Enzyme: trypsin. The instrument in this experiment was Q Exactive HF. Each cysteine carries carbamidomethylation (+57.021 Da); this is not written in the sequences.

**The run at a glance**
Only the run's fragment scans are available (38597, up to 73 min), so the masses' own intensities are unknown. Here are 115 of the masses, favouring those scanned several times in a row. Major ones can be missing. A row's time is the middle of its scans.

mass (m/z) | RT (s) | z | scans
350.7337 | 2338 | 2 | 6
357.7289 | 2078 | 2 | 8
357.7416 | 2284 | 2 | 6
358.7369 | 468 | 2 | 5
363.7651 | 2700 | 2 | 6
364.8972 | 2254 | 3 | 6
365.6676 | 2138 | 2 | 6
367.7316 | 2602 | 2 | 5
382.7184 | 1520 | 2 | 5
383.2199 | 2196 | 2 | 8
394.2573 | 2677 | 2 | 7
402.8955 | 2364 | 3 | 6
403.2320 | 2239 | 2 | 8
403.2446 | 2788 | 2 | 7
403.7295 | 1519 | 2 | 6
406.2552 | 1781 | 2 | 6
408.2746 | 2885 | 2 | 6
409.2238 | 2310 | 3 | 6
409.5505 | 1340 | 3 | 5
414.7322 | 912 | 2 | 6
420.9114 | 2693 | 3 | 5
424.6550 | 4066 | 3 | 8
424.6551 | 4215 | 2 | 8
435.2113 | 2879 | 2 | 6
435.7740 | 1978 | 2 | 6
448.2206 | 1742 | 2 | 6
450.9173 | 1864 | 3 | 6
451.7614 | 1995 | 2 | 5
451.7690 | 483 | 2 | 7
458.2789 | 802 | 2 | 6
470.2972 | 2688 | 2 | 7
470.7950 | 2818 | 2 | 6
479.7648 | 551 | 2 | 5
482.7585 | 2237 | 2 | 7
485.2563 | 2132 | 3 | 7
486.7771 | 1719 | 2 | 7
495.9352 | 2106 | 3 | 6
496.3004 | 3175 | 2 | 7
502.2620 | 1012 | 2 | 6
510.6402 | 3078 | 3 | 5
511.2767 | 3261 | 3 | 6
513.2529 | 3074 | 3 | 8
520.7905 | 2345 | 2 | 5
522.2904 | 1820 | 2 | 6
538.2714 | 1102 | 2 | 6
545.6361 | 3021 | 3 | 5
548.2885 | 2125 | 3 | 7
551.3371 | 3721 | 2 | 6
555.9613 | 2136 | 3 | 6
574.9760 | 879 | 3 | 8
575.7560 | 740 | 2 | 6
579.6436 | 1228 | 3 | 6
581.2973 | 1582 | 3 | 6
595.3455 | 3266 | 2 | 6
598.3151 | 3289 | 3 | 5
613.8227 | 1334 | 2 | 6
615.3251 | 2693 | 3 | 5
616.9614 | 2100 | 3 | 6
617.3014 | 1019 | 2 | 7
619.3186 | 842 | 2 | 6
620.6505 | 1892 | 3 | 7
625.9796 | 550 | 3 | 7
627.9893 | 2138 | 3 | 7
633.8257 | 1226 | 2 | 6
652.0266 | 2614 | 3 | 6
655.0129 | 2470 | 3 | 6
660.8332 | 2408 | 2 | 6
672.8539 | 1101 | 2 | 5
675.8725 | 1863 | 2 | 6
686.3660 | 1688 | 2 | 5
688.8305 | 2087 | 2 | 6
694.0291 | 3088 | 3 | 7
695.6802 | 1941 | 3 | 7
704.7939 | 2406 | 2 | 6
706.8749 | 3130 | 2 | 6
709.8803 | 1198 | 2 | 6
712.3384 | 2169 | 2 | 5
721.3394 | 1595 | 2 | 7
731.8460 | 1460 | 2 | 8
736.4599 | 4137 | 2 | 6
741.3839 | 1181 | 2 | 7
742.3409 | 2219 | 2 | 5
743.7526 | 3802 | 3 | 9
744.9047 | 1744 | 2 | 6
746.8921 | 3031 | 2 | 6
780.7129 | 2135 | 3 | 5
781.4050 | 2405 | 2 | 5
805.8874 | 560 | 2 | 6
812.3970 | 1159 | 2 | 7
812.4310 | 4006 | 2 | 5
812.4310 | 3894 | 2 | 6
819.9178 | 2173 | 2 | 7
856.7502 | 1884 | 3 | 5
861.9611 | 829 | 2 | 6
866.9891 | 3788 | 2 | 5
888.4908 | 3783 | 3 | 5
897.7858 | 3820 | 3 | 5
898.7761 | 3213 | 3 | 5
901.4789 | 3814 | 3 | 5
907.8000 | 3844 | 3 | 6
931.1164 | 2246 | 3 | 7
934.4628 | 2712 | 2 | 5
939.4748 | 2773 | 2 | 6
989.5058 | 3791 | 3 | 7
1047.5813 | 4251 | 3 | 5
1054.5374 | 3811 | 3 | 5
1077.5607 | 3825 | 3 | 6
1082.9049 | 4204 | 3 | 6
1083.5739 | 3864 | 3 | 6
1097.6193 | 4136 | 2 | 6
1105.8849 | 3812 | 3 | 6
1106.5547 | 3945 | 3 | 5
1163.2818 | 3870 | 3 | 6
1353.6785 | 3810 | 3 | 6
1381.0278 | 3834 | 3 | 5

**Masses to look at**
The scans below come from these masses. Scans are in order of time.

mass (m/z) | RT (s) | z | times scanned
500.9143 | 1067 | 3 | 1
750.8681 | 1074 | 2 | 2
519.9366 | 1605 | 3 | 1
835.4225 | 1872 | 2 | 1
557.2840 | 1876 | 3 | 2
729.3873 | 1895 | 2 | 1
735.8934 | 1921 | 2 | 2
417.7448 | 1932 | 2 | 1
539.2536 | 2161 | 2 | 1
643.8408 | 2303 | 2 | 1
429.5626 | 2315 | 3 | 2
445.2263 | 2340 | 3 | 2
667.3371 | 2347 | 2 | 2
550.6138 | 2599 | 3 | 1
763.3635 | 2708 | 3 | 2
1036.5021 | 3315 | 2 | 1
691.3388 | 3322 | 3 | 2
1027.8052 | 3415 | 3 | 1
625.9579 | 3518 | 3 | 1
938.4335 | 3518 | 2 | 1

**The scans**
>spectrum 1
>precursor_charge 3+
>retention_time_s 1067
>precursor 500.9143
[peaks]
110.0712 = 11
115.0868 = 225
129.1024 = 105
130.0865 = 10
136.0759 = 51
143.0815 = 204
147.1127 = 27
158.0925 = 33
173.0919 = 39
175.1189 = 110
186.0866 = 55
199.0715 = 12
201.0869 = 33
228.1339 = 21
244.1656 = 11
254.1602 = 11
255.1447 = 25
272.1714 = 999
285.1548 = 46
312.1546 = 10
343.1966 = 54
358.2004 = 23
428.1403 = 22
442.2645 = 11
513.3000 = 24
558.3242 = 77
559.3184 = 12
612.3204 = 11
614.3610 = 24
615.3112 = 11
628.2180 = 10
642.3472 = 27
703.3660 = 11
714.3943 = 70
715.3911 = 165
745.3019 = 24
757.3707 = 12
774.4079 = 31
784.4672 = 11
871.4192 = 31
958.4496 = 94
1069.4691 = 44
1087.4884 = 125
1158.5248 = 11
Candidate sequences:
1. AAESNDEAVKVDPR (0.90)
Interpreted peaks:
| m/z | ion |
|---|---|
| 115.0868 | a2 |
| 143.0815 | b2 |
| 158.0925 | y1-NH3 |
| 173.0919 | int. AE-CO |
| 175.1189 | y1 |
| 201.0869 | int. AE |
| 254.1602 | y2-H2O |
| 255.1447 | y2-NH3 |
| 272.1714 | y2 |
| 312.1546 | int. VDP |
| 343.1966 | int. KVD |
| 442.2645 | int. VKVD |
| 614.3610 | y5 |
| 615.3112 | y11^2 |
| 784.4672 | y7 |

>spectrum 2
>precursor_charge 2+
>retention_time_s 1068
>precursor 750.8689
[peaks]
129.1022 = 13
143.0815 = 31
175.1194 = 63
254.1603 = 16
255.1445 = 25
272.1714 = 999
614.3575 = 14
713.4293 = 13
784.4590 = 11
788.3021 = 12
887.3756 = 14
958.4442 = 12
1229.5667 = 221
The same neutral mass as scan 1, at another charge and at about the same time. The peaks in common include scan 1's b2, y1, y2, y5 and y7.
Candidate sequences:
1. AAESNDEAVKVDPR (0.90)
Interpreted peaks:
| m/z | ion |
|---|---|
| 143.0815 | b2 |
| 175.1194 | y1 |
| 254.1603 | y2-H2O |
| 255.1445 | y2-NH3 |
| 272.1714 | y2 |
| 614.3575 | y5 |
| 713.4293 | y6 |
| 784.4590 | y7 |
| 788.3021 | b8 |
| 887.3756 | b9 |
| 1229.5667 | b12 |

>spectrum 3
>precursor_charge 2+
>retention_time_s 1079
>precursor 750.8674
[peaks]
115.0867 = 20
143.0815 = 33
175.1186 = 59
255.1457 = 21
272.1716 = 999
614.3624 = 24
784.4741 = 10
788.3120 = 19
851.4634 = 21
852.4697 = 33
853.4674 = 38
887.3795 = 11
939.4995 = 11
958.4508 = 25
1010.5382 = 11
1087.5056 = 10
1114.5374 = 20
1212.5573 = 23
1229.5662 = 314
The same neutral mass as scan 1, at another charge and at about the same time. Shared peaks include that scan's b2, y1, y2, y5 and y7.
Candidate sequences:
1. AAESNDEAVKVDPR (0.99)
Interpreted peaks:
| m/z | ion |
|---|---|
| 115.0867 | a2 |
| 143.0815 | b2 |
| 175.1186 | y1 |
| 255.1457 | y2-NH3 |
| 272.1716 | y2 |
| 614.3624 | y5 |
| 784.4741 | y7 |
| 788.3120 | b8 |
| 887.3795 | b9 |
| 1114.5374 | b11 |
| 1229.5662 | b12 |

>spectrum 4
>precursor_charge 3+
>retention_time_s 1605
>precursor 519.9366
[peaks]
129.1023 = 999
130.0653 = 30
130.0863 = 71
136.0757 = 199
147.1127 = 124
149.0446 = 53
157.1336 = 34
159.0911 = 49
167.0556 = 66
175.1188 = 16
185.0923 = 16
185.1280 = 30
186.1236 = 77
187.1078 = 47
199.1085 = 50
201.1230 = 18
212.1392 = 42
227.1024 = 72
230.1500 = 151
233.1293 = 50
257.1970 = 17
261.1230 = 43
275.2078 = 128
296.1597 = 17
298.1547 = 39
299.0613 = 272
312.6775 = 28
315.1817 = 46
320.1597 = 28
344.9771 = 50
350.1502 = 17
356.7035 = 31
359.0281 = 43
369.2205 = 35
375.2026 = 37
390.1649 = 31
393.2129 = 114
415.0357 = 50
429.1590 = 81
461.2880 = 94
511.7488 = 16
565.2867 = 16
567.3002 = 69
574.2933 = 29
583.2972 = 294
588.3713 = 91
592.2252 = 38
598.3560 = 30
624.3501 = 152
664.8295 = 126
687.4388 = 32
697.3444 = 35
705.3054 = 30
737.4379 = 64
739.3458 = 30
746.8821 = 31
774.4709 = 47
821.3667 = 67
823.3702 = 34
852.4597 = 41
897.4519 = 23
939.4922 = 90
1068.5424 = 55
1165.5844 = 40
Candidate sequences:
1. TKYPESDIYWKK (0.99)
Interpreted peaks:
| m/z | ion |
|---|---|
| 129.1023 | y1-H2O |
| 130.0863 | y1-NH3 |
| 136.0757 | immonium Y |
| 147.1127 | y1 |
| 159.0911 | immonium W |
| 199.1085 | int. PE-CO |
| 212.1392 | b2-H2O |
| 227.1024 | int. PE |
| 230.1500 | b2 |
| 233.1293 | int. YP-CO |
| 257.1970 | y2-H2O |
| 261.1230 | int. YP |
| 275.2078 | y2 |
| 312.6775 | y4^2 |
| 315.1817 | int. WK |
| 350.1502 | int. YW |
| 369.2205 | y5^2 |
| 375.2026 | b3-H2O |
| 390.1649 | int. YPE |
| 393.2129 | b3 |
| 429.1590 | int. PESD |
| 461.2880 | y3 |
| 574.2933 | y9-H2O^2 |
| 583.2972 | y9^2 |
| 624.3501 | y4 |
| 664.8295 | y10^2 |
| 697.3444 | b11-H2O^2 |
| 705.3054 | int. PESDIY |
| 737.4379 | y5 |
| 821.3667 | b7 |
| 852.4597 | y6 |
| 939.4922 | y7 |
| 1068.5424 | y8 |
| 1165.5844 | y9 |

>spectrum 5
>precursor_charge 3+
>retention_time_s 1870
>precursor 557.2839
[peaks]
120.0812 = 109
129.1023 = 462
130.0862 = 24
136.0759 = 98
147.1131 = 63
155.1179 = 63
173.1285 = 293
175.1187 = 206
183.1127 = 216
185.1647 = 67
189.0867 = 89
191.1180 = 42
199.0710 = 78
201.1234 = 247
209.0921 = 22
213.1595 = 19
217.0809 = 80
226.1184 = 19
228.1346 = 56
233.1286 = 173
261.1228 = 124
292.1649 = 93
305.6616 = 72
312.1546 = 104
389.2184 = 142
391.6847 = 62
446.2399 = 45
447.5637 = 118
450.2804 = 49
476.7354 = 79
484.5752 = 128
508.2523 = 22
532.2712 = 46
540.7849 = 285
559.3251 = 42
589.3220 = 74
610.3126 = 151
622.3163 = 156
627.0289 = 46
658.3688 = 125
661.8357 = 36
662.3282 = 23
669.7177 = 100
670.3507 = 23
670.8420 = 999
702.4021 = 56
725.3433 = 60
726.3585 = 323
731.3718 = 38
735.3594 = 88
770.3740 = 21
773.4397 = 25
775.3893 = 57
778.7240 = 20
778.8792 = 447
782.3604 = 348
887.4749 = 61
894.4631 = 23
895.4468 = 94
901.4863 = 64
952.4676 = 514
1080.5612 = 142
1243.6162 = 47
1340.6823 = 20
Candidate sequences:
1. LSEPYKGIGDCFKR (0.99)
Interpreted peaks:
| m/z | ion |
|---|---|
| 120.0812 | immonium F |
| 136.0759 | immonium Y |
| 173.1285 | a2 |
| 175.1187 | y1 |
| 183.1127 | b2-H2O |
| 189.0867 | int. SE-CO |
| 199.0710 | int. SE-H2O |
| 201.1234 | b2 |
| 217.0809 | int. SE |
| 228.1346 | int. GIG |
| 233.1286 | int. PY-CO |
| 261.1228 | int. PY |
| 292.1649 | int. YK |
| 305.6616 | y4^2 |
| 312.1546 | b3-H2O |
| 389.2184 | int. PYK |
| 391.6847 | y6^2 |
| 446.2399 | int. PYKG |
| 447.5637 | y11^3 |
| 450.2804 | y3 |
| 476.7354 | y8^2 |
| 532.2712 | y9-NH3^2 |
| 540.7849 | y9^2 |
| 559.3251 | int. PYKGI |
| 610.3126 | y4 |
| 622.3163 | y10^2 |
| 661.8357 | y11-H2O^2 |
| 662.3282 | y11-NH3^2 |
| 670.8420 | y11^2 |
| 725.3433 | y5 |
| 726.3585 | y12-H2O^2 |
| 735.3594 | y12^2 |
| 770.3740 | y13-NH3^2 |
| 778.8792 | y13^2 |
| 782.3604 | y6 |
| 895.4468 | y7 |
| 952.4676 | y8 |
| 1080.5612 | y9 |
| 1243.6162 | y10 |
| 1340.6823 | y11 |

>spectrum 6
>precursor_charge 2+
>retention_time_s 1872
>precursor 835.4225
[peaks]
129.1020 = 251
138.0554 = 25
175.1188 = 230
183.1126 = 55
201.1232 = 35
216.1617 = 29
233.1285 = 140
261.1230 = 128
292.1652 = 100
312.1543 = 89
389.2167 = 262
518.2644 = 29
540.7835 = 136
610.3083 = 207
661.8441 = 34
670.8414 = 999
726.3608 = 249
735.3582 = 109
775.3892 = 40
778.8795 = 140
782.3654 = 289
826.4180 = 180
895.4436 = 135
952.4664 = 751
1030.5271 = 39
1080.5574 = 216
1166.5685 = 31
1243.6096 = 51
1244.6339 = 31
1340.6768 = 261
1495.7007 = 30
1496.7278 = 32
The same neutral mass as scan 5, in a different charge state and at about the same time. Recurring here: that scan's y7, y8, y9, y9^2, y11, y11^2, y12^2 and y13^2.
Candidate sequences:
1. LSEPYKGIGDCFKR (0.99)
Interpreted peaks:
| m/z | ion |
|---|---|
| 175.1188 | y1 |
| 183.1126 | b2-H2O |
| 201.1232 | b2 |
| 233.1285 | int. PY-CO |
| 261.1230 | int. PY |
| 292.1652 | int. YK |
| 312.1543 | b3-H2O |
| 389.2167 | int. PYK |
| 540.7835 | y9^2 |
| 610.3083 | y4 |
| 670.8414 | y11^2 |
| 726.3608 | y12-H2O^2 |
| 735.3582 | y12^2 |
| 775.3892 | b7 |
| 778.8795 | y13^2 |
| 782.3654 | y6 |
| 826.4180 | precursor-H2O^2 |
| 895.4436 | y7 |
| 952.4664 | y8 |
| 1080.5574 | y9 |
| 1340.6768 | y11 |

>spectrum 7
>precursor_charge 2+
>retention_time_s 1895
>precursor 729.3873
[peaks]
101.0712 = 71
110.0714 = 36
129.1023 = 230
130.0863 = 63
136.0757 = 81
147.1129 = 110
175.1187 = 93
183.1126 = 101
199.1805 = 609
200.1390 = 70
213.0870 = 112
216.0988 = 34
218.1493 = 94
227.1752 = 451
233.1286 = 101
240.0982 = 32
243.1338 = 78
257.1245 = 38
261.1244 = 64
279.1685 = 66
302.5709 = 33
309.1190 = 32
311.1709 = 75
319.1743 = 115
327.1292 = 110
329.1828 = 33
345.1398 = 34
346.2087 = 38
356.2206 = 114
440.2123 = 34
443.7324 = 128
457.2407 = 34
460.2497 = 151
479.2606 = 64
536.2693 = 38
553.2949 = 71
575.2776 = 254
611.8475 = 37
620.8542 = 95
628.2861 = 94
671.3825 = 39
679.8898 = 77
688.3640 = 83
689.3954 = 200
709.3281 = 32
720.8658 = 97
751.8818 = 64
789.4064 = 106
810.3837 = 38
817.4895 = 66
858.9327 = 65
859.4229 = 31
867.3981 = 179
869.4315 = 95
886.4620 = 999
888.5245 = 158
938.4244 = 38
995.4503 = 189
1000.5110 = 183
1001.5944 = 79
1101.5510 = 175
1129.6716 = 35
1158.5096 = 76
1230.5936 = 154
Candidate sequences:
1. LLETNPTVENQAK at M+1 (0.99)
Interpreted peaks:
| m/z | ion |
|---|---|
| 101.0712 | immonium Q |
| 129.1023 | y1-H2O |
| 130.0863 | y1-NH3 |
| 147.1129 | y1 |
| 199.1805 | a2 |
| 200.1390 | y2-H2O |
| 216.0988 | int. TN |
| 218.1493 | y2 |
| 227.1752 | b2 |
| 243.1338 | int. LE |
| 327.1292 | int. ETN-H2O |
| 329.1828 | y3-NH3 |
| 345.1398 | int. ETN |
| 346.2087 | y3 |
| 356.2206 | b3 |
| 443.7324 | y8^2 |
| 460.2497 | y4 |
| 553.2949 | b5-H2O |
| 688.3640 | y6 |
| 789.4064 | y7 |
| 869.4315 | y8-NH3 |
| 886.4620 | y8 |
| 1000.5110 | y9 |
| 1101.5510 | y10 |
| 1230.5936 | y11 |

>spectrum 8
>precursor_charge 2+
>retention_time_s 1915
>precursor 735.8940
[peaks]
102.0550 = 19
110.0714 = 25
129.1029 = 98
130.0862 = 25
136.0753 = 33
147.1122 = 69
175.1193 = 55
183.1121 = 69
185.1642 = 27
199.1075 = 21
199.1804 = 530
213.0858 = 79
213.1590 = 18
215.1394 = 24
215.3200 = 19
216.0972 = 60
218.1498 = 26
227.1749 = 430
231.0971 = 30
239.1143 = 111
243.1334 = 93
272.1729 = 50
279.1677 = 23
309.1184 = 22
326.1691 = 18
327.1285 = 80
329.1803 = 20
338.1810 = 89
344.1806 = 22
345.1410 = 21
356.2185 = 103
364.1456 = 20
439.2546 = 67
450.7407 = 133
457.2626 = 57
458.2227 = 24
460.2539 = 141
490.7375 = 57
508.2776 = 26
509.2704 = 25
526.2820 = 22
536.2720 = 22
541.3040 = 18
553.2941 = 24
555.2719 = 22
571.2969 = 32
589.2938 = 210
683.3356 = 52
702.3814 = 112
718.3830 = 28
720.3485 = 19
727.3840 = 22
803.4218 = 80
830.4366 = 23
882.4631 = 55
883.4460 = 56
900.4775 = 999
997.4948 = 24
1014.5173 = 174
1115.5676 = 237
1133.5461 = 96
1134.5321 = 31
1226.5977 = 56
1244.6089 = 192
Candidate sequences:
1. LLETNPTVE[Methyl]NQAK (0.30)
Interpreted peaks:
| m/z | ion |
|---|---|
| 102.0550 | immonium E |
| 129.1029 | y1-H2O |
| 130.0862 | y1-NH3 |
| 147.1122 | y1 |
| 199.1075 | int. PT |
| 199.1804 | a2 |
| 213.0858 | int. ET-H2O |
| 215.1394 | int. LE-CO |
| 216.0972 | int. TN |
| 218.1498 | y2 |
| 227.1749 | b2 |
| 231.0971 | int. ET |
| 243.1334 | int. LE |
| 326.1691 | int. LET-H2O |
| 327.1285 | int. ETN-H2O |
| 329.1803 | y3-NH3 |
| 344.1806 | int. LET |
| 345.1410 | int. ETN |
| 356.2185 | b3 |
| 439.2546 | b4-H2O |
| 450.7407 | y8^2 |
| 457.2626 | b4 |
| 458.2227 | int. LETN |
| 460.2539 | y4 |
| 553.2941 | b5-H2O |
| 555.2719 | int. PTVE[Methyl]N |
| 683.3356 | int. PTVE[Methyl]NQ |
| 702.3814 | y6 |
| 727.3840 | precursor-NH3^2 |
| 803.4218 | y7 |
| 882.4631 | y8-H2O |
| 883.4460 | y8-NH3 |
| 900.4775 | y8 |
| 997.4948 | y9-NH3 |
| 1014.5173 | y9 |
| 1115.5676 | y10 |
| 1226.5977 | y11-H2O |
| 1244.6089 | y11 |

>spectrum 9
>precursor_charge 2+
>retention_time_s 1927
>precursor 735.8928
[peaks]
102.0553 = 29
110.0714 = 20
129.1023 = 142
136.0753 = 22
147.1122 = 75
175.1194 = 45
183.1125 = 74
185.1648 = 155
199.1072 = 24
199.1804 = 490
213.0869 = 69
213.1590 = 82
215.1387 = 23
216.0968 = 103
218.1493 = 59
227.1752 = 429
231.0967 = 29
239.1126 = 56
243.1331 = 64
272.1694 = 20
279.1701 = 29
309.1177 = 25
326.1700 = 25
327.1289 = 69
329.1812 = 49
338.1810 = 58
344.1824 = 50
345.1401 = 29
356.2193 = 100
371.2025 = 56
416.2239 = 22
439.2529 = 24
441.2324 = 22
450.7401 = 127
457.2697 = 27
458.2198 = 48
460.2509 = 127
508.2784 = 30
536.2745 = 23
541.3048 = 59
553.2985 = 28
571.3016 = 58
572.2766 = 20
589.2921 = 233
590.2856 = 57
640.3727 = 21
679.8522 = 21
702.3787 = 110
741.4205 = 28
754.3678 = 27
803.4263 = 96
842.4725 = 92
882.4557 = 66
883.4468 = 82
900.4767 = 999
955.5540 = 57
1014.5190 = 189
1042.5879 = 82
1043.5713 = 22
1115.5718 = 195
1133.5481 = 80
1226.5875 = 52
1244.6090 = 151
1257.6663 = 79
Candidate sequences: no confident match

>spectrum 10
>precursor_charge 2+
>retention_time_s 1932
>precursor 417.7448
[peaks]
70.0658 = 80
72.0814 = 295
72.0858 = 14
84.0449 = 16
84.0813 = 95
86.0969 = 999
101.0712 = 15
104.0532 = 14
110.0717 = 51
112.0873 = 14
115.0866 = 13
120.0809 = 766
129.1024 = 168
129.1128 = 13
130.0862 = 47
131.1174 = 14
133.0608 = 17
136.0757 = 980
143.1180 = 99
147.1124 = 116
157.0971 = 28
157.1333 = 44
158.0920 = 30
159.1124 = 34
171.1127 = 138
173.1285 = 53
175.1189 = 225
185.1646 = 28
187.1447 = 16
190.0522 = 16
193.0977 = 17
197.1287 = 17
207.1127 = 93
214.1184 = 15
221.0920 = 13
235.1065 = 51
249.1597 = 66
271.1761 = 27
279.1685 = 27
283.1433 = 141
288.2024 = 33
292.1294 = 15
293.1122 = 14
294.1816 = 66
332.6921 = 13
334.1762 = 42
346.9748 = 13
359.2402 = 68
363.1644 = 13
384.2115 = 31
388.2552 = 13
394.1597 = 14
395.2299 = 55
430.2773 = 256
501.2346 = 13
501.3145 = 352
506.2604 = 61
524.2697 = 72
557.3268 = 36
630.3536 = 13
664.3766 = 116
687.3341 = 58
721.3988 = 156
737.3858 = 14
Candidate sequences:
1. LGYAAALR (0.99)
Interpreted peaks:
| m/z | ion |
|---|---|
| 86.0969 | immonium L/I |
| 112.0873 | immonium R-NH3 |
| 129.1128 | immonium R |
| 136.0757 | immonium Y |
| 143.1180 | a2 |
| 158.0920 | y1-NH3 |
| 171.1127 | b2 |
| 175.1189 | y1 |
| 193.0977 | int. GY-CO |
| 207.1127 | int. YA-CO |
| 214.1184 | int. AAA |
| 221.0920 | int. GY |
| 235.1065 | int. YA |
| 271.1761 | y2-NH3 |
| 288.2024 | y2 |
| 292.1294 | int. GYA |
| 332.6921 | y6^2 |
| 334.1762 | b3 |
| 359.2402 | y3 |
| 363.1644 | int. GYAA |
| 430.2773 | y4 |
| 501.3145 | y5 |
| 664.3766 | y6 |
| 721.3988 | y7 |

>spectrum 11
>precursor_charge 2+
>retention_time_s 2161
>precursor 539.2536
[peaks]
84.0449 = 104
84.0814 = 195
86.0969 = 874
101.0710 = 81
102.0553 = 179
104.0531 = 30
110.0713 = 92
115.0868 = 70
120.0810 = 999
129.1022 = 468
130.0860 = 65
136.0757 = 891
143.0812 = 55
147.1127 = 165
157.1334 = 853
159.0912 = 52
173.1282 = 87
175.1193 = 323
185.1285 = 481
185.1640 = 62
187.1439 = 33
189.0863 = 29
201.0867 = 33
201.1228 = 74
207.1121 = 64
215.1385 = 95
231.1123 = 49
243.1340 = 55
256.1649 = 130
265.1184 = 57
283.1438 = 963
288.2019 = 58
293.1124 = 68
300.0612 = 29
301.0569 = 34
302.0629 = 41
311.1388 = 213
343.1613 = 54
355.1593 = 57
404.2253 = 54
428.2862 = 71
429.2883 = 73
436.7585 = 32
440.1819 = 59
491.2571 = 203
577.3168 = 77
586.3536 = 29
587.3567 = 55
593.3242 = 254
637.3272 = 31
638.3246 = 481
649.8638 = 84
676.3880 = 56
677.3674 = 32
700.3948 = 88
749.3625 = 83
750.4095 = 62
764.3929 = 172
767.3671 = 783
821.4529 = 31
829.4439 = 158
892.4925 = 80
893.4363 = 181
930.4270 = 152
Candidate sequences:
1. FYEFSTQR (0.99)
Interpreted peaks:
| m/z | ion |
|---|---|
| 84.0449 | immonium E-H2O |
| 101.0710 | immonium Q |
| 102.0553 | immonium E |
| 120.0810 | immonium F |
| 136.0757 | immonium Y |
| 175.1193 | y1 |
| 189.0863 | int. ST |
| 265.1184 | int. YE-CO |
| 283.1438 | a2 |
| 293.1124 | int. YE |
| 311.1388 | b2 |
| 404.2253 | y3 |
| 440.1819 | b3 |
| 491.2571 | y4 |
| 638.3246 | y5 |
| 749.3625 | y6-H2O |
| 767.3671 | y6 |
| 930.4270 | y7 |

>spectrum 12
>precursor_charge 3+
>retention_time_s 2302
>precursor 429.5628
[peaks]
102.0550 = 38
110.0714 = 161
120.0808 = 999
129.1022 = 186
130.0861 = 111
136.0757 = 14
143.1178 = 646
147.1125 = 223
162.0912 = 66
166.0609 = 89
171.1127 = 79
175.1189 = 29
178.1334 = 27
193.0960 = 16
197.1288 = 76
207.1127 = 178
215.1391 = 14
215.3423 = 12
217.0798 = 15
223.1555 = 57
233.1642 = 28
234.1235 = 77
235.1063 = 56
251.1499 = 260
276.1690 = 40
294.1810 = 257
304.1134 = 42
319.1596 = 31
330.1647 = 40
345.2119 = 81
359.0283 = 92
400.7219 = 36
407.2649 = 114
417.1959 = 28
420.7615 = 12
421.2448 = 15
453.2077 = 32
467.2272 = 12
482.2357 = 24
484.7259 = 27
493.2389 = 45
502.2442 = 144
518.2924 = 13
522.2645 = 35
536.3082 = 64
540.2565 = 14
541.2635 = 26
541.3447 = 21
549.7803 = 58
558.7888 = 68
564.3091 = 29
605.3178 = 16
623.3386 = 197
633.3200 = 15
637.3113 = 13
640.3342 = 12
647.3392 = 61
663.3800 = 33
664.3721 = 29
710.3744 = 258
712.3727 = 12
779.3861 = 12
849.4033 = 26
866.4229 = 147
Candidate sequences:
1. GLLHSDQELFK (0.99)
Interpreted peaks:
| m/z | ion |
|---|---|
| 102.0550 | immonium E |
| 110.0714 | immonium H |
| 120.0808 | immonium F |
| 129.1022 | y1-H2O |
| 130.0861 | y1-NH3 |
| 143.1178 | a2 |
| 147.1125 | y1 |
| 171.1127 | b2 |
| 223.1555 | int. LH-CO |
| 251.1499 | int. LH |
| 276.1690 | y2-H2O |
| 294.1810 | y2 |
| 407.2649 | y3 |
| 453.2077 | int. LHSD |
| 493.2389 | y8-H2O^2 |
| 502.2442 | y8^2 |
| 518.2924 | y4-H2O |
| 536.3082 | y4 |
| 549.7803 | y9-H2O^2 |
| 558.7888 | y9^2 |
| 647.3392 | y5-NH3 |
| 664.3721 | y5 |
| 779.3861 | y6 |
| 849.4033 | y7-NH3 |
| 866.4229 | y7 |

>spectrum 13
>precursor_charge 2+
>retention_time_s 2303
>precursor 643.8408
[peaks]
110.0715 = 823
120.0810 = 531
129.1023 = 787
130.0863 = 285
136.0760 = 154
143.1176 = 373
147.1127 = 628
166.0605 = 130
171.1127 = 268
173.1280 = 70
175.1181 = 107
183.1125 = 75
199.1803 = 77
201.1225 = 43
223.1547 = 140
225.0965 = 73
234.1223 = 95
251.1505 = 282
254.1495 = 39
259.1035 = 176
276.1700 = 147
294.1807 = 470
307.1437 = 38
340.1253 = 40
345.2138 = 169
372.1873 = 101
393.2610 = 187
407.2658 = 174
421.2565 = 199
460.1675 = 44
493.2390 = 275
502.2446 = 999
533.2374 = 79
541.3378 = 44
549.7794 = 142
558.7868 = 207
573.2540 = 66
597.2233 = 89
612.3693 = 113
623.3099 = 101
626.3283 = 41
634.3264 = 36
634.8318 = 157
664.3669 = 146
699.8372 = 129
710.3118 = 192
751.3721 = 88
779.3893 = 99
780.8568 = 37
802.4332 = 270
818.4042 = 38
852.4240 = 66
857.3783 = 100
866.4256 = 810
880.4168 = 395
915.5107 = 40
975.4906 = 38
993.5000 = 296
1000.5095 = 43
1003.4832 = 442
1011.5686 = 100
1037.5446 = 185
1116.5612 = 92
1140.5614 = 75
Same neutral mass as scan 12, in a different charge state and at about the same time. Recurring here: scan 12's y1, y2, y3, y5, y6, y7, y8^2 and y9^2.
Candidate sequences:
1. GLLHSDQELFK (0.99)
Interpreted peaks:
| m/z | ion |
|---|---|
| 110.0715 | immonium H |
| 120.0810 | immonium F |
| 129.1023 | y1-H2O |
| 130.0863 | y1-NH3 |
| 143.1176 | a2 |
| 147.1127 | y1 |
| 171.1127 | b2 |
| 223.1547 | int. LH-CO |
| 225.0965 | int. HS |
| 251.1505 | int. LH |
| 276.1700 | y2-H2O |
| 294.1807 | y2 |
| 340.1253 | int. HSD |
| 393.2610 | a4 |
| 407.2658 | y3 |
| 421.2565 | b4 |
| 460.1675 | int. SDQE |
| 493.2390 | y8-H2O^2 |
| 502.2446 | y8^2 |
| 549.7794 | y9-H2O^2 |
| 558.7868 | y9^2 |
| 623.3099 | b6 |
| 634.8318 | precursor-H2O^2 |
| 664.3669 | y5 |
| 751.3721 | b7 |
| 779.3893 | y6 |
| 852.4240 | a8 |
| 866.4256 | y7 |
| 880.4168 | b8 |
| 975.4906 | b9-H2O |
| 993.5000 | b9 |
| 1003.4832 | y8 |
| 1116.5612 | y9 |
| 1140.5614 | b10 |

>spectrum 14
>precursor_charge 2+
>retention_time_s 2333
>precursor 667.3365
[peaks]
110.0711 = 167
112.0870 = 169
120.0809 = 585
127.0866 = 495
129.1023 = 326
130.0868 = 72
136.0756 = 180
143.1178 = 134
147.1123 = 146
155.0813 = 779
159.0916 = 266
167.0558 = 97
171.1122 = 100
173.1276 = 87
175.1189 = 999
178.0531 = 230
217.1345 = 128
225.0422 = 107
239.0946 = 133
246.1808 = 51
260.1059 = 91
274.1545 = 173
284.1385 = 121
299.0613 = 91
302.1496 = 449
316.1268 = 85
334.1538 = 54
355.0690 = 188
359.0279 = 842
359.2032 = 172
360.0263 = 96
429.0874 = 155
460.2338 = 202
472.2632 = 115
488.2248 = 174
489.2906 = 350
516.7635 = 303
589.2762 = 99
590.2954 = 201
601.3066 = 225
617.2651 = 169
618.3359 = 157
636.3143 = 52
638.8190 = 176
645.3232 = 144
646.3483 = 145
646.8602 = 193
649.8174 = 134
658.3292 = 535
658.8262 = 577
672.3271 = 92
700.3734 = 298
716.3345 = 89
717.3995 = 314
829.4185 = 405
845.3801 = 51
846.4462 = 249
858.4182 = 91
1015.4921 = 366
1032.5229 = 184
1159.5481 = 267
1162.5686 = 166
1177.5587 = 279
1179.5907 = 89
Candidate sequences:
1. GPFWEVETGRR (0.99)
Interpreted peaks:
| m/z | ion |
|---|---|
| 112.0870 | immonium R-NH3 |
| 120.0809 | immonium F |
| 127.0866 | a2 |
| 155.0813 | b2 |
| 159.0916 | immonium W |
| 175.1189 | y1 |
| 274.1545 | a3 |
| 284.1385 | b3-H2O |
| 302.1496 | b3 |
| 316.1268 | int. WE |
| 334.1538 | int. FW |
| 359.2032 | y6^2 |
| 460.2338 | a4 |
| 472.2632 | y4-NH3 |
| 488.2248 | b4 |
| 489.2906 | y4 |
| 516.7635 | y8^2 |
| 589.2762 | a5 |
| 590.2954 | y9^2 |
| 601.3066 | y5-NH3 |
| 617.2651 | b5 |
| 618.3359 | y5 |
| 638.8190 | y10^2 |
| 658.3292 | precursor-H2O^2 |
| 658.8262 | precursor-NH3^2 |
| 700.3734 | y6-NH3 |
| 716.3345 | b6 |
| 717.3995 | y6 |
| 829.4185 | y7-NH3 |
| 845.3801 | b7 |
| 846.4462 | y7 |
| 1015.4921 | y8-NH3 |
| 1032.5229 | y8 |
| 1159.5481 | b10 |
| 1162.5686 | y9-NH3 |
| 1179.5907 | y9 |

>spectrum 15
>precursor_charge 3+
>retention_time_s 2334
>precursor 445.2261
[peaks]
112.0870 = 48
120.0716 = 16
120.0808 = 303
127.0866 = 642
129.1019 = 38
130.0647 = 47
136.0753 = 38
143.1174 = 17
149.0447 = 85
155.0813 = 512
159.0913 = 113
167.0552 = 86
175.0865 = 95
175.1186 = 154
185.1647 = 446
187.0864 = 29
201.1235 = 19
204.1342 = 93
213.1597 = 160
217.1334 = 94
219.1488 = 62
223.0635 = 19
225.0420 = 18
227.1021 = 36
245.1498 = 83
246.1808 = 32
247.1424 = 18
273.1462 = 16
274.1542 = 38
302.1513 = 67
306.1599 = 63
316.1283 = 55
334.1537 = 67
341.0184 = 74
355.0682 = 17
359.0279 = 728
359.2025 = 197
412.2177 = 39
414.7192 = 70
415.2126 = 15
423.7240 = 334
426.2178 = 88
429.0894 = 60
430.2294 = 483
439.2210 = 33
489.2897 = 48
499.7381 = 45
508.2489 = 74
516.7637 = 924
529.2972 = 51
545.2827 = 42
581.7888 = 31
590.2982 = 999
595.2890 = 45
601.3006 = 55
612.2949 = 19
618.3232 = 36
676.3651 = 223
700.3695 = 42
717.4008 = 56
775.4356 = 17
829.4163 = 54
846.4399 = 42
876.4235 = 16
The same neutral mass as scan 14, in a different charge state and at about the same time. Recurring here: that scan's y1, y4, y5, y6, y6^2, y7, y8^2 and y9^2.
Candidate sequences:
1. GPFWEVETGRR (0.99)
Interpreted peaks:
| m/z | ion |
|---|---|
| 112.0870 | immonium R-NH3 |
| 120.0808 | immonium F |
| 127.0866 | a2 |
| 155.0813 | b2 |
| 159.0913 | immonium W |
| 175.1186 | y1 |
| 245.1498 | y4^2 |
| 274.1542 | a3 |
| 302.1513 | b3 |
| 306.1599 | int. FW-CO |
| 316.1283 | int. WE |
| 334.1537 | int. FW |
| 359.2025 | y6^2 |
| 414.7192 | y7-H2O^2 |
| 415.2126 | y7-NH3^2 |
| 423.7240 | y7^2 |
| 426.2178 | y10^3 |
| 439.2210 | precursor-H2O^3 |
| 489.2897 | y4 |
| 508.2489 | y8-NH3^2 |
| 516.7637 | y8^2 |
| 581.7888 | y9-NH3^2 |
| 590.2982 | y9^2 |
| 601.3006 | y5-NH3 |
| 618.3232 | y5 |
| 700.3695 | y6-NH3 |
| 717.4008 | y6 |
| 829.4163 | y7-NH3 |
| 846.4399 | y7 |

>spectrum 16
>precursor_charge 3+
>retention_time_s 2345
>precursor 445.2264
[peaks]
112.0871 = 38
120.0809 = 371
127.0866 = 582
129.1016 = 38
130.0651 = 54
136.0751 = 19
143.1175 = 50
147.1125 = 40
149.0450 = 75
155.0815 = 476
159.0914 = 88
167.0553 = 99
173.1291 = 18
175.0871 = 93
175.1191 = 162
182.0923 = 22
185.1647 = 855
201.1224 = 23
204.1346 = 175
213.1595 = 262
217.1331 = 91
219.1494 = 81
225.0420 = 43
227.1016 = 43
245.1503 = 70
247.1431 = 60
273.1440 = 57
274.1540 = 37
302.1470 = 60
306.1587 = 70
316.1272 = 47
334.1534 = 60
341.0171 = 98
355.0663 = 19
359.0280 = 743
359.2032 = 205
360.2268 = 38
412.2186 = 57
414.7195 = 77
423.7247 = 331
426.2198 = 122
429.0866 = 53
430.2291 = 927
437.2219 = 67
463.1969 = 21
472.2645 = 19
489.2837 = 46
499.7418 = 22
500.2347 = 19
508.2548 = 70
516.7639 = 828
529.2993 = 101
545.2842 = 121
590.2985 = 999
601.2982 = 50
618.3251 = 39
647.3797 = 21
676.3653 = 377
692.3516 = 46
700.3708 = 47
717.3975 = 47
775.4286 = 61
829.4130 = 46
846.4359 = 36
Same precursor as scan 15 and at about the same time. Recurring here: that scan's y5, y6, y6^2, y7, y7^2, y8^2, y9^2 and y10^3.
Candidate sequences:
1. GPFWEVETGRR (0.99)
Interpreted peaks:
| m/z | ion |
|---|---|
| 112.0871 | immonium R-NH3 |
| 120.0809 | immonium F |
| 127.0866 | a2 |
| 155.0815 | b2 |
| 159.0914 | immonium W |
| 175.1191 | y1 |
| 245.1503 | y4^2 |
| 274.1540 | a3 |
| 302.1470 | b3 |
| 306.1587 | int. FW-CO |
| 316.1272 | int. WE |
| 334.1534 | int. FW |
| 359.2032 | y6^2 |
| 414.7195 | y7-H2O^2 |
| 423.7247 | y7^2 |
| 426.2198 | y10^3 |
| 463.1969 | int. FWE |
| 472.2645 | y4-NH3 |
| 489.2837 | y4 |
| 508.2548 | y8-NH3^2 |
| 516.7639 | y8^2 |
| 590.2985 | y9^2 |
| 601.2982 | y5-NH3 |
| 618.3251 | y5 |
| 700.3708 | y6-NH3 |
| 717.3975 | y6 |
| 829.4130 | y7-NH3 |
| 846.4359 | y7 |

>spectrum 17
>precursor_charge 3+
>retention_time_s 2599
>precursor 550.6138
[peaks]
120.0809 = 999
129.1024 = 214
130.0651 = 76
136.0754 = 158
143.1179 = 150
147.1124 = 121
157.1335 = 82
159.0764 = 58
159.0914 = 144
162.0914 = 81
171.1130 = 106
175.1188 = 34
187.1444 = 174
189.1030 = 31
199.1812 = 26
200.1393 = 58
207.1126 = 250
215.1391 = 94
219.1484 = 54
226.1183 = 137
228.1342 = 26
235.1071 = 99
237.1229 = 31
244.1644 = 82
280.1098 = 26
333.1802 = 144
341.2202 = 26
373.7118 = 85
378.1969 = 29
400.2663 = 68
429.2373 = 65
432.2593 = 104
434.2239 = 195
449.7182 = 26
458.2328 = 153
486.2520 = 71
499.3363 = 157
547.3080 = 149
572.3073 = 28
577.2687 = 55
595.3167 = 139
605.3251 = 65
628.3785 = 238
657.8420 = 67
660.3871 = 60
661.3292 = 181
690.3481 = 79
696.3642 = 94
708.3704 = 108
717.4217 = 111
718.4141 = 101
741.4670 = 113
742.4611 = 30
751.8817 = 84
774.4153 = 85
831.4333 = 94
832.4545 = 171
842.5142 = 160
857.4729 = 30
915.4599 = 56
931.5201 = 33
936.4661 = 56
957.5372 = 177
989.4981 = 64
Candidate sequences:
1. FSTGNWDTLEVRPK (0.99)
Interpreted peaks:
| m/z | ion |
|---|---|
| 120.0809 | immonium F |
| 129.1024 | y1-H2O |
| 147.1124 | y1 |
| 159.0764 | int. TG |
| 159.0914 | immonium W |
| 187.1444 | int. TL-CO |
| 207.1126 | a2 |
| 215.1391 | int. TL |
| 235.1071 | b2 |
| 244.1644 | y2 |
| 400.2663 | y3 |
| 499.3363 | y4 |
| 572.3073 | y9^2 |
| 628.3785 | y5 |
| 657.8420 | y11^2 |
| 708.3704 | y12^2 |
| 741.4670 | y6 |
| 751.8817 | y13^2 |
| 842.5142 | y7 |
| 957.5372 | y8 |
Probably mixed in: FVREELGTGLLTGEK (3+), giving y4 434.2239, y5 547.3080, y6 660.3871, b5 661.3292, b6 774.4153, b7 831.4333, b9 989.4981

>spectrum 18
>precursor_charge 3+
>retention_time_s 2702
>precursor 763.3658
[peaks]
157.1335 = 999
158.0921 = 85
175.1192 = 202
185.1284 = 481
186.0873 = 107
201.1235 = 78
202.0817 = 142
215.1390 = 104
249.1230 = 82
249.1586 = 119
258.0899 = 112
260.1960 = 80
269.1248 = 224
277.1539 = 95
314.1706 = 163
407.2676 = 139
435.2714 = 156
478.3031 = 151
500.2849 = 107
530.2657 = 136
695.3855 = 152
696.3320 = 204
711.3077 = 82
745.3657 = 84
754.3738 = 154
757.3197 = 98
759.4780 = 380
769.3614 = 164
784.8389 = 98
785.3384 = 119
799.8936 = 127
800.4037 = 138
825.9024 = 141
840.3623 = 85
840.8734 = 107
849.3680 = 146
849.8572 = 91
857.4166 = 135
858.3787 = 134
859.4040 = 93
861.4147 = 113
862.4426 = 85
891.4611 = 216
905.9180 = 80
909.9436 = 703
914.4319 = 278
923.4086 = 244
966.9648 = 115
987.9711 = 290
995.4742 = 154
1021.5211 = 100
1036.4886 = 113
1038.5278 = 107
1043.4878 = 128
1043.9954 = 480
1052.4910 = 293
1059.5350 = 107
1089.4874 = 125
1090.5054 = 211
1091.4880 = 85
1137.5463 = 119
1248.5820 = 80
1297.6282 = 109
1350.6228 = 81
Candidate sequences:
1. AIEFNDYCHSHQ[Deamidated]PPIAFIK (0.85)
Interpreted peaks:
| m/z | ion |
|---|---|
| 157.1335 | a2 |
| 185.1284 | b2 |
| 260.1960 | y2 |
| 314.1706 | b3 |
| 407.2676 | y3 |
| 478.3031 | y4 |
| 799.8936 | y13^2 |
| 840.3623 | b14-H2O^2 |
| 849.3680 | b14^2 |
| 857.4166 | y14^2 |
| 905.9180 | y15-NH3^2 |
| 914.4319 | y15^2 |
| 987.9711 | y16^2 |
| 1043.4878 | y17-H2O^2 |
| 1052.4910 | y17^2 |

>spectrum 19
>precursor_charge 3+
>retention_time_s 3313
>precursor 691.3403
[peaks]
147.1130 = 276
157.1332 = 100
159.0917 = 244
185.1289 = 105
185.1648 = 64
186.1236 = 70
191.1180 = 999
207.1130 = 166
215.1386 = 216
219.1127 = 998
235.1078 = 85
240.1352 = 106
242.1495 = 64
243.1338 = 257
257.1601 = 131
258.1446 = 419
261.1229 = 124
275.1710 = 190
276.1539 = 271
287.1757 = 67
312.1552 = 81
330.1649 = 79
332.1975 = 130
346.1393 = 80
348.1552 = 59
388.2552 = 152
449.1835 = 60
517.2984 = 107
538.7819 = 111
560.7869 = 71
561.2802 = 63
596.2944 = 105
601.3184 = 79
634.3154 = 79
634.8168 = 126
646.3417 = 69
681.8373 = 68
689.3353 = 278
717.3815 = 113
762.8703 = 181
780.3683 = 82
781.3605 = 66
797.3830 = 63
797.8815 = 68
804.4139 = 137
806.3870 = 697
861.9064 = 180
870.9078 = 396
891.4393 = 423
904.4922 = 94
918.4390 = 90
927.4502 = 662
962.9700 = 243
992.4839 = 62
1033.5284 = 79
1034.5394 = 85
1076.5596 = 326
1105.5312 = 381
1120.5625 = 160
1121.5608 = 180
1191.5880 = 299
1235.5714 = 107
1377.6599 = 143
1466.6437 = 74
Candidate sequences:
1. FALESFWDGKSSAEELQK (0.99)
Interpreted peaks:
| m/z | ion |
|---|---|
| 147.1130 | y1 |
| 157.1332 | int. AL-CO |
| 159.0917 | immonium W |
| 185.1289 | int. AL |
| 186.1236 | int. GK |
| 191.1180 | a2 |
| 207.1130 | int. SF-CO |
| 215.1386 | int. LE-CO |
| 219.1127 | b2 |
| 235.1078 | int. SF |
| 242.1495 | int. LQ |
| 243.1338 | int. LE |
| 257.1601 | y2-H2O |
| 258.1446 | y2-NH3 |
| 275.1710 | y2 |
| 312.1552 | int. LES-H2O |
| 330.1649 | int. LES |
| 332.1975 | b3 |
| 388.2552 | y3 |
| 449.1835 | int. FWD |
| 517.2984 | y4 |
| 538.7819 | y10^2 |
| 596.2944 | y11^2 |
| 646.3417 | y5 |
| 689.3353 | y12^2 |
| 717.3815 | y6 |
| 762.8703 | y13^2 |
| 797.3830 | y14-H2O^2 |
| 797.8815 | y14-H2O^2+i |
| 804.4139 | y7 |
| 806.3870 | y14^2 |
| 861.9064 | y15-H2O^2 |
| 870.9078 | y15^2 |
| 891.4393 | y8 |
| 918.4390 | y16-H2O^2 |
| 927.4502 | y16^2 |
| 962.9700 | y17^2 |
| 1076.5596 | y10 |
| 1191.5880 | y11 |
| 1377.6599 | y12 |

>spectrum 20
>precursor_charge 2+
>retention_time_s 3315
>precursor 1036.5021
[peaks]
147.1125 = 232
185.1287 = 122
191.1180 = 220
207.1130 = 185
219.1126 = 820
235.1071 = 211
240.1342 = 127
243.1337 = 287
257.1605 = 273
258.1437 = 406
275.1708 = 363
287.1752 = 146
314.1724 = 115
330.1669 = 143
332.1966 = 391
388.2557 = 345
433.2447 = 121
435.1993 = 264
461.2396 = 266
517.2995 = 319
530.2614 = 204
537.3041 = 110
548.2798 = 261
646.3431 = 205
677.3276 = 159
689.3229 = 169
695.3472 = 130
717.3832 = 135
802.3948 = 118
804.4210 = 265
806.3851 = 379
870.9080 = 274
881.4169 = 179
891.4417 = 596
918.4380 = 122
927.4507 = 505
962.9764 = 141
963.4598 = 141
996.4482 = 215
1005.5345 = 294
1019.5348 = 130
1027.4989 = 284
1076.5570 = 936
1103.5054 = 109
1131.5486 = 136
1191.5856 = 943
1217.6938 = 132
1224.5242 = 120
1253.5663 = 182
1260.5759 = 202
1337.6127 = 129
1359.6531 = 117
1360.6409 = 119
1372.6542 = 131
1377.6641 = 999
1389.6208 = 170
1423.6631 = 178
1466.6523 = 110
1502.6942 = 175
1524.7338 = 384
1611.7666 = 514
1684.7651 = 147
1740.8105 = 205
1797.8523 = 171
Same neutral mass as scan 19, in a different charge state and at about the same time. The peaks in common include that scan's y8, y10, y11, y12, y14^2, y15^2, y16^2 and y17^2.
Candidate sequences:
1. FALESFWDGKSSAEELQK (0.99)
Interpreted peaks:
| m/z | ion |
|---|---|
| 147.1125 | y1 |
| 185.1287 | int. AL |
| 191.1180 | a2 |
| 207.1130 | int. SF-CO |
| 219.1126 | b2 |
| 235.1071 | int. SF |
| 243.1337 | int. LE |
| 257.1605 | y2-H2O |
| 258.1437 | y2-NH3 |
| 275.1708 | y2 |
| 314.1724 | int. ALE |
| 330.1669 | int. LES |
| 332.1966 | b3 |
| 388.2557 | y3 |
| 433.2447 | a4 |
| 461.2396 | b4 |
| 517.2995 | y4 |
| 530.2614 | b5-H2O |
| 548.2798 | b5 |
| 646.3431 | y5 |
| 677.3276 | b6-H2O |
| 695.3472 | b6 |
| 717.3832 | y6 |
| 804.4210 | y7 |
| 806.3851 | y14^2 |
| 870.9080 | y15^2 |
| 881.4169 | b7 |
| 891.4417 | y8 |
| 918.4380 | y16-H2O^2 |
| 927.4507 | y16^2 |
| 962.9764 | y17^2 |
| 963.4598 | b17^2 |
| 996.4482 | b8 |
| 1019.5348 | y9 |
| 1027.4989 | precursor-H2O^2 |
| 1076.5570 | y10 |
| 1191.5856 | y11 |
| 1337.6127 | b12-H2O |
| 1359.6531 | y12-H2O |
| 1360.6409 | y12-NH3 |
| 1377.6641 | y12 |
| 1524.7338 | y13 |
| 1611.7666 | y14 |
| 1684.7651 | b15 |
| 1740.8105 | y15 |
| 1797.8523 | b16 |

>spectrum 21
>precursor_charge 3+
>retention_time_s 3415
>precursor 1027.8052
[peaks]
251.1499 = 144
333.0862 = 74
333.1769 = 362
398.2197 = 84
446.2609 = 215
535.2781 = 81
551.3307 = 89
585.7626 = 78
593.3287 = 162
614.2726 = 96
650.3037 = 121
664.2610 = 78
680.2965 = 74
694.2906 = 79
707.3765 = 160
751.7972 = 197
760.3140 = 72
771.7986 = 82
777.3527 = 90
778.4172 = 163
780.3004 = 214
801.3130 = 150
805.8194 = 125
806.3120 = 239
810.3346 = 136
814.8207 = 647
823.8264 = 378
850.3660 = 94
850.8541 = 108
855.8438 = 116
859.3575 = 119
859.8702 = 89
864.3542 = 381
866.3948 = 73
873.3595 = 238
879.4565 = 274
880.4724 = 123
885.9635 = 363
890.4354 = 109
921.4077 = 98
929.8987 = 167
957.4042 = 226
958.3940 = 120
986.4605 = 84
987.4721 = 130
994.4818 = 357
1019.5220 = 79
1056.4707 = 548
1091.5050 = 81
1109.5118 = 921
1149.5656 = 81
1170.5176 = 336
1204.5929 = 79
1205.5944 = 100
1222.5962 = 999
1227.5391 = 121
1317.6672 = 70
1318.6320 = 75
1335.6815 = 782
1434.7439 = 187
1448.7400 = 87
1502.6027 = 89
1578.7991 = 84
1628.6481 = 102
Candidate sequences:
1. LHFHDCFVNGCDGSVLLDDTPSFLGEK at M+2 (0.99)
Interpreted peaks:
| m/z | ion |
|---|---|
| 251.1499 | b2 |
| 333.0862 | int. GCD |
| 333.1769 | y3 |
| 398.2197 | b3 |
| 446.2609 | y4 |
| 535.2781 | b4 |
| 585.7626 | b9^2 |
| 593.3287 | y5 |
| 614.2726 | b10^2 |
| 650.3037 | b5 |
| 694.2906 | b11^2 |
| 751.7972 | b12^2 |
| 771.7986 | b13-NH3^2 |
| 810.3346 | b6 |
| 814.8207 | b14-H2O^2 |
| 823.8264 | b14^2 |
| 864.3542 | b15-H2O^2 |
| 873.3595 | b15^2 |
| 929.8987 | b16^2 |
| 957.4042 | b7 |
| 1056.4707 | b8 |
| 1170.5176 | b9 |
| 1227.5391 | b10 |
| 1317.6672 | y12-NH3 |
| 1502.6027 | b12 |
| 1628.6481 | b14-H2O |

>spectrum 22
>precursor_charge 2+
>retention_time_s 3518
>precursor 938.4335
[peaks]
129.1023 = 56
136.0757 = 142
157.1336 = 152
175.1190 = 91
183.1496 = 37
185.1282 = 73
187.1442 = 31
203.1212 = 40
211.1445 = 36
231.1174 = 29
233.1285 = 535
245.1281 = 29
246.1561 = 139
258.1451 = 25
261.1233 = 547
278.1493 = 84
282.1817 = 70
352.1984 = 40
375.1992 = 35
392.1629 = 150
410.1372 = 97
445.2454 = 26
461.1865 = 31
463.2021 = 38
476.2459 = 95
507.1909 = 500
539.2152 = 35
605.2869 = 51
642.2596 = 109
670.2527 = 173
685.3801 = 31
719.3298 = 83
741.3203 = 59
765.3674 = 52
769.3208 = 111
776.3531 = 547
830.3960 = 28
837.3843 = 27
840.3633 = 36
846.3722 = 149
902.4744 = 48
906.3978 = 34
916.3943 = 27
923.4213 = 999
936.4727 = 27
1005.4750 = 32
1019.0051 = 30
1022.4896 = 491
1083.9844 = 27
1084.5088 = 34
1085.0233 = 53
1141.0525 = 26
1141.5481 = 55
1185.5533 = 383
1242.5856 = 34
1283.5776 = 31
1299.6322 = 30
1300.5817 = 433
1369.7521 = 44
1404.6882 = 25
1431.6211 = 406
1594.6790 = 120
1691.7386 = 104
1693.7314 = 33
Candidate sequences:
1. ALPYM[Oxidation]DFVFGNETEAR (0.99)
Interpreted peaks:
| m/z | ion |
|---|---|
| 136.0757 | immonium Y |
| 157.1336 | a2 |
| 175.1190 | y1 |
| 183.1496 | int. LP-CO |
| 185.1282 | b2 |
| 211.1445 | int. LP |
| 233.1285 | int. PY-CO |
| 246.1561 | y2 |
| 261.1233 | int. PY |
| 282.1817 | b3 |
| 375.1992 | y3 |
| 410.1372 | int. M[Oxidation]DF |
| 445.2454 | b4 |
| 476.2459 | y4 |
| 605.2869 | y5 |
| 670.2527 | int. PYM[Oxidation]DF |
| 719.3298 | y6 |
| 769.3208 | int. PYM[Oxidation]DFV |
| 776.3531 | y7 |
| 846.3722 | y14^2 |
| 906.3978 | y8-NH3 |
| 923.4213 | y8 |
| 1022.4896 | y9 |
| 1431.6211 | y12 |
| 1594.6790 | y13 |
| 1691.7386 | y14 |

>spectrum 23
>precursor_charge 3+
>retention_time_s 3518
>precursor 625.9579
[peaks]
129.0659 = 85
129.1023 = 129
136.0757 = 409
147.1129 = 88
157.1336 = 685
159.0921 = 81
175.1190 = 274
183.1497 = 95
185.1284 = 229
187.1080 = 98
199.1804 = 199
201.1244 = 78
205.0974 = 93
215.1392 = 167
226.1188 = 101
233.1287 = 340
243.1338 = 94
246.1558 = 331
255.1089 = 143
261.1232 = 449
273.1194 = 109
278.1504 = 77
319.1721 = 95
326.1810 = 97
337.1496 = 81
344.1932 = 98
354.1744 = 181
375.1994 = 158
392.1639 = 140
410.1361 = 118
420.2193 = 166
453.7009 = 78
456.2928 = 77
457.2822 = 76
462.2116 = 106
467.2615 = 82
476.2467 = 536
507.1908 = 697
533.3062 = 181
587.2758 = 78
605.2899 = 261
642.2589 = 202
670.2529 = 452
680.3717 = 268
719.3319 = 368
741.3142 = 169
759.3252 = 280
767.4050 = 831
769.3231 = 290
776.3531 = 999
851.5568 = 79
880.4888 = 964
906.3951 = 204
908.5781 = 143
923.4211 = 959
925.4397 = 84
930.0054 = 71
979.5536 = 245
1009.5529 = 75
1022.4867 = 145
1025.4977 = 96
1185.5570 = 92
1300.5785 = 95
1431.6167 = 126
The same neutral mass as scan 22, in a different charge state and at about the same time. Recurring here: scan 22's y3, y4, y5, y6, y7, y8, y9 and y12.
Candidate sequences:
1. ALPYM[Oxidation]DFVFGNETEAR (0.99)
Interpreted peaks:
| m/z | ion |
|---|---|
| 136.0757 | immonium Y |
| 157.1336 | a2 |
| 175.1190 | y1 |
| 185.1284 | b2 |
| 205.0974 | int. FG |
| 233.1287 | int. PY-CO |
| 246.1558 | y2 |
| 261.1232 | int. PY |
| 375.1994 | y3 |
| 410.1361 | int. M[Oxidation]DF |
| 453.7009 | y8-NH3^2 |
| 462.2116 | y8^2 |
| 476.2467 | y4 |
| 587.2758 | y5-H2O |
| 605.2899 | y5 |
| 670.2529 | int. PYM[Oxidation]DF |
| 719.3319 | y6 |
| 759.3252 | y7-NH3 |
| 769.3231 | int. PYM[Oxidation]DFV |
| 776.3531 | y7 |
| 906.3951 | y8-NH3 |
| 923.4211 | y8 |
| 1022.4867 | y9 |
| 1431.6167 | y12 |

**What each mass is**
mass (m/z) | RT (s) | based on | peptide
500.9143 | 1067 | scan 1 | AAESNDEAVKVDPR
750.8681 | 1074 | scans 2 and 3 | AAESNDEAVKVDPR
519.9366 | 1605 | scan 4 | TKYPESDIYWKK
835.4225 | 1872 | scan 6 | LSEPYKGIGDCFKR
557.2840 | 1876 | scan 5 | LSEPYKGIGDCFKR
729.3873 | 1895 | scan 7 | LLETNPTVENQAK at M+1
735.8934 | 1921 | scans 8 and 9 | LLETNPTVE[Methyl]NQAK (only a guess)
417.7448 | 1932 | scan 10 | LGYAAALR
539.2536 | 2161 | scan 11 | FYEFSTQR
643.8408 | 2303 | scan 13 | GLLHSDQELFK
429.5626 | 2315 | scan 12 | GLLHSDQELFK
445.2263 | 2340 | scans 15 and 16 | GPFWEVETGRR
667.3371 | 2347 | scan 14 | GPFWEVETGRR
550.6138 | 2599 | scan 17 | FSTGNWDTLEVRPK
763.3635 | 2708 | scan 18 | AIEFNDYCHSHQ[Deamidated]PPIAFIK
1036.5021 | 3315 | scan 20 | FALESFWDGKSSAEELQK
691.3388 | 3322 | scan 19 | FALESFWDGKSSAEELQK
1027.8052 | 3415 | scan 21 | LHFHDCFVNGCDGSVLLDDTPSFLGEK at M+2
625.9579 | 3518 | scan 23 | ALPYM[Oxidation]DFVFGNETEAR
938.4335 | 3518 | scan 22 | ALPYM[Oxidation]DFVFGNETEAR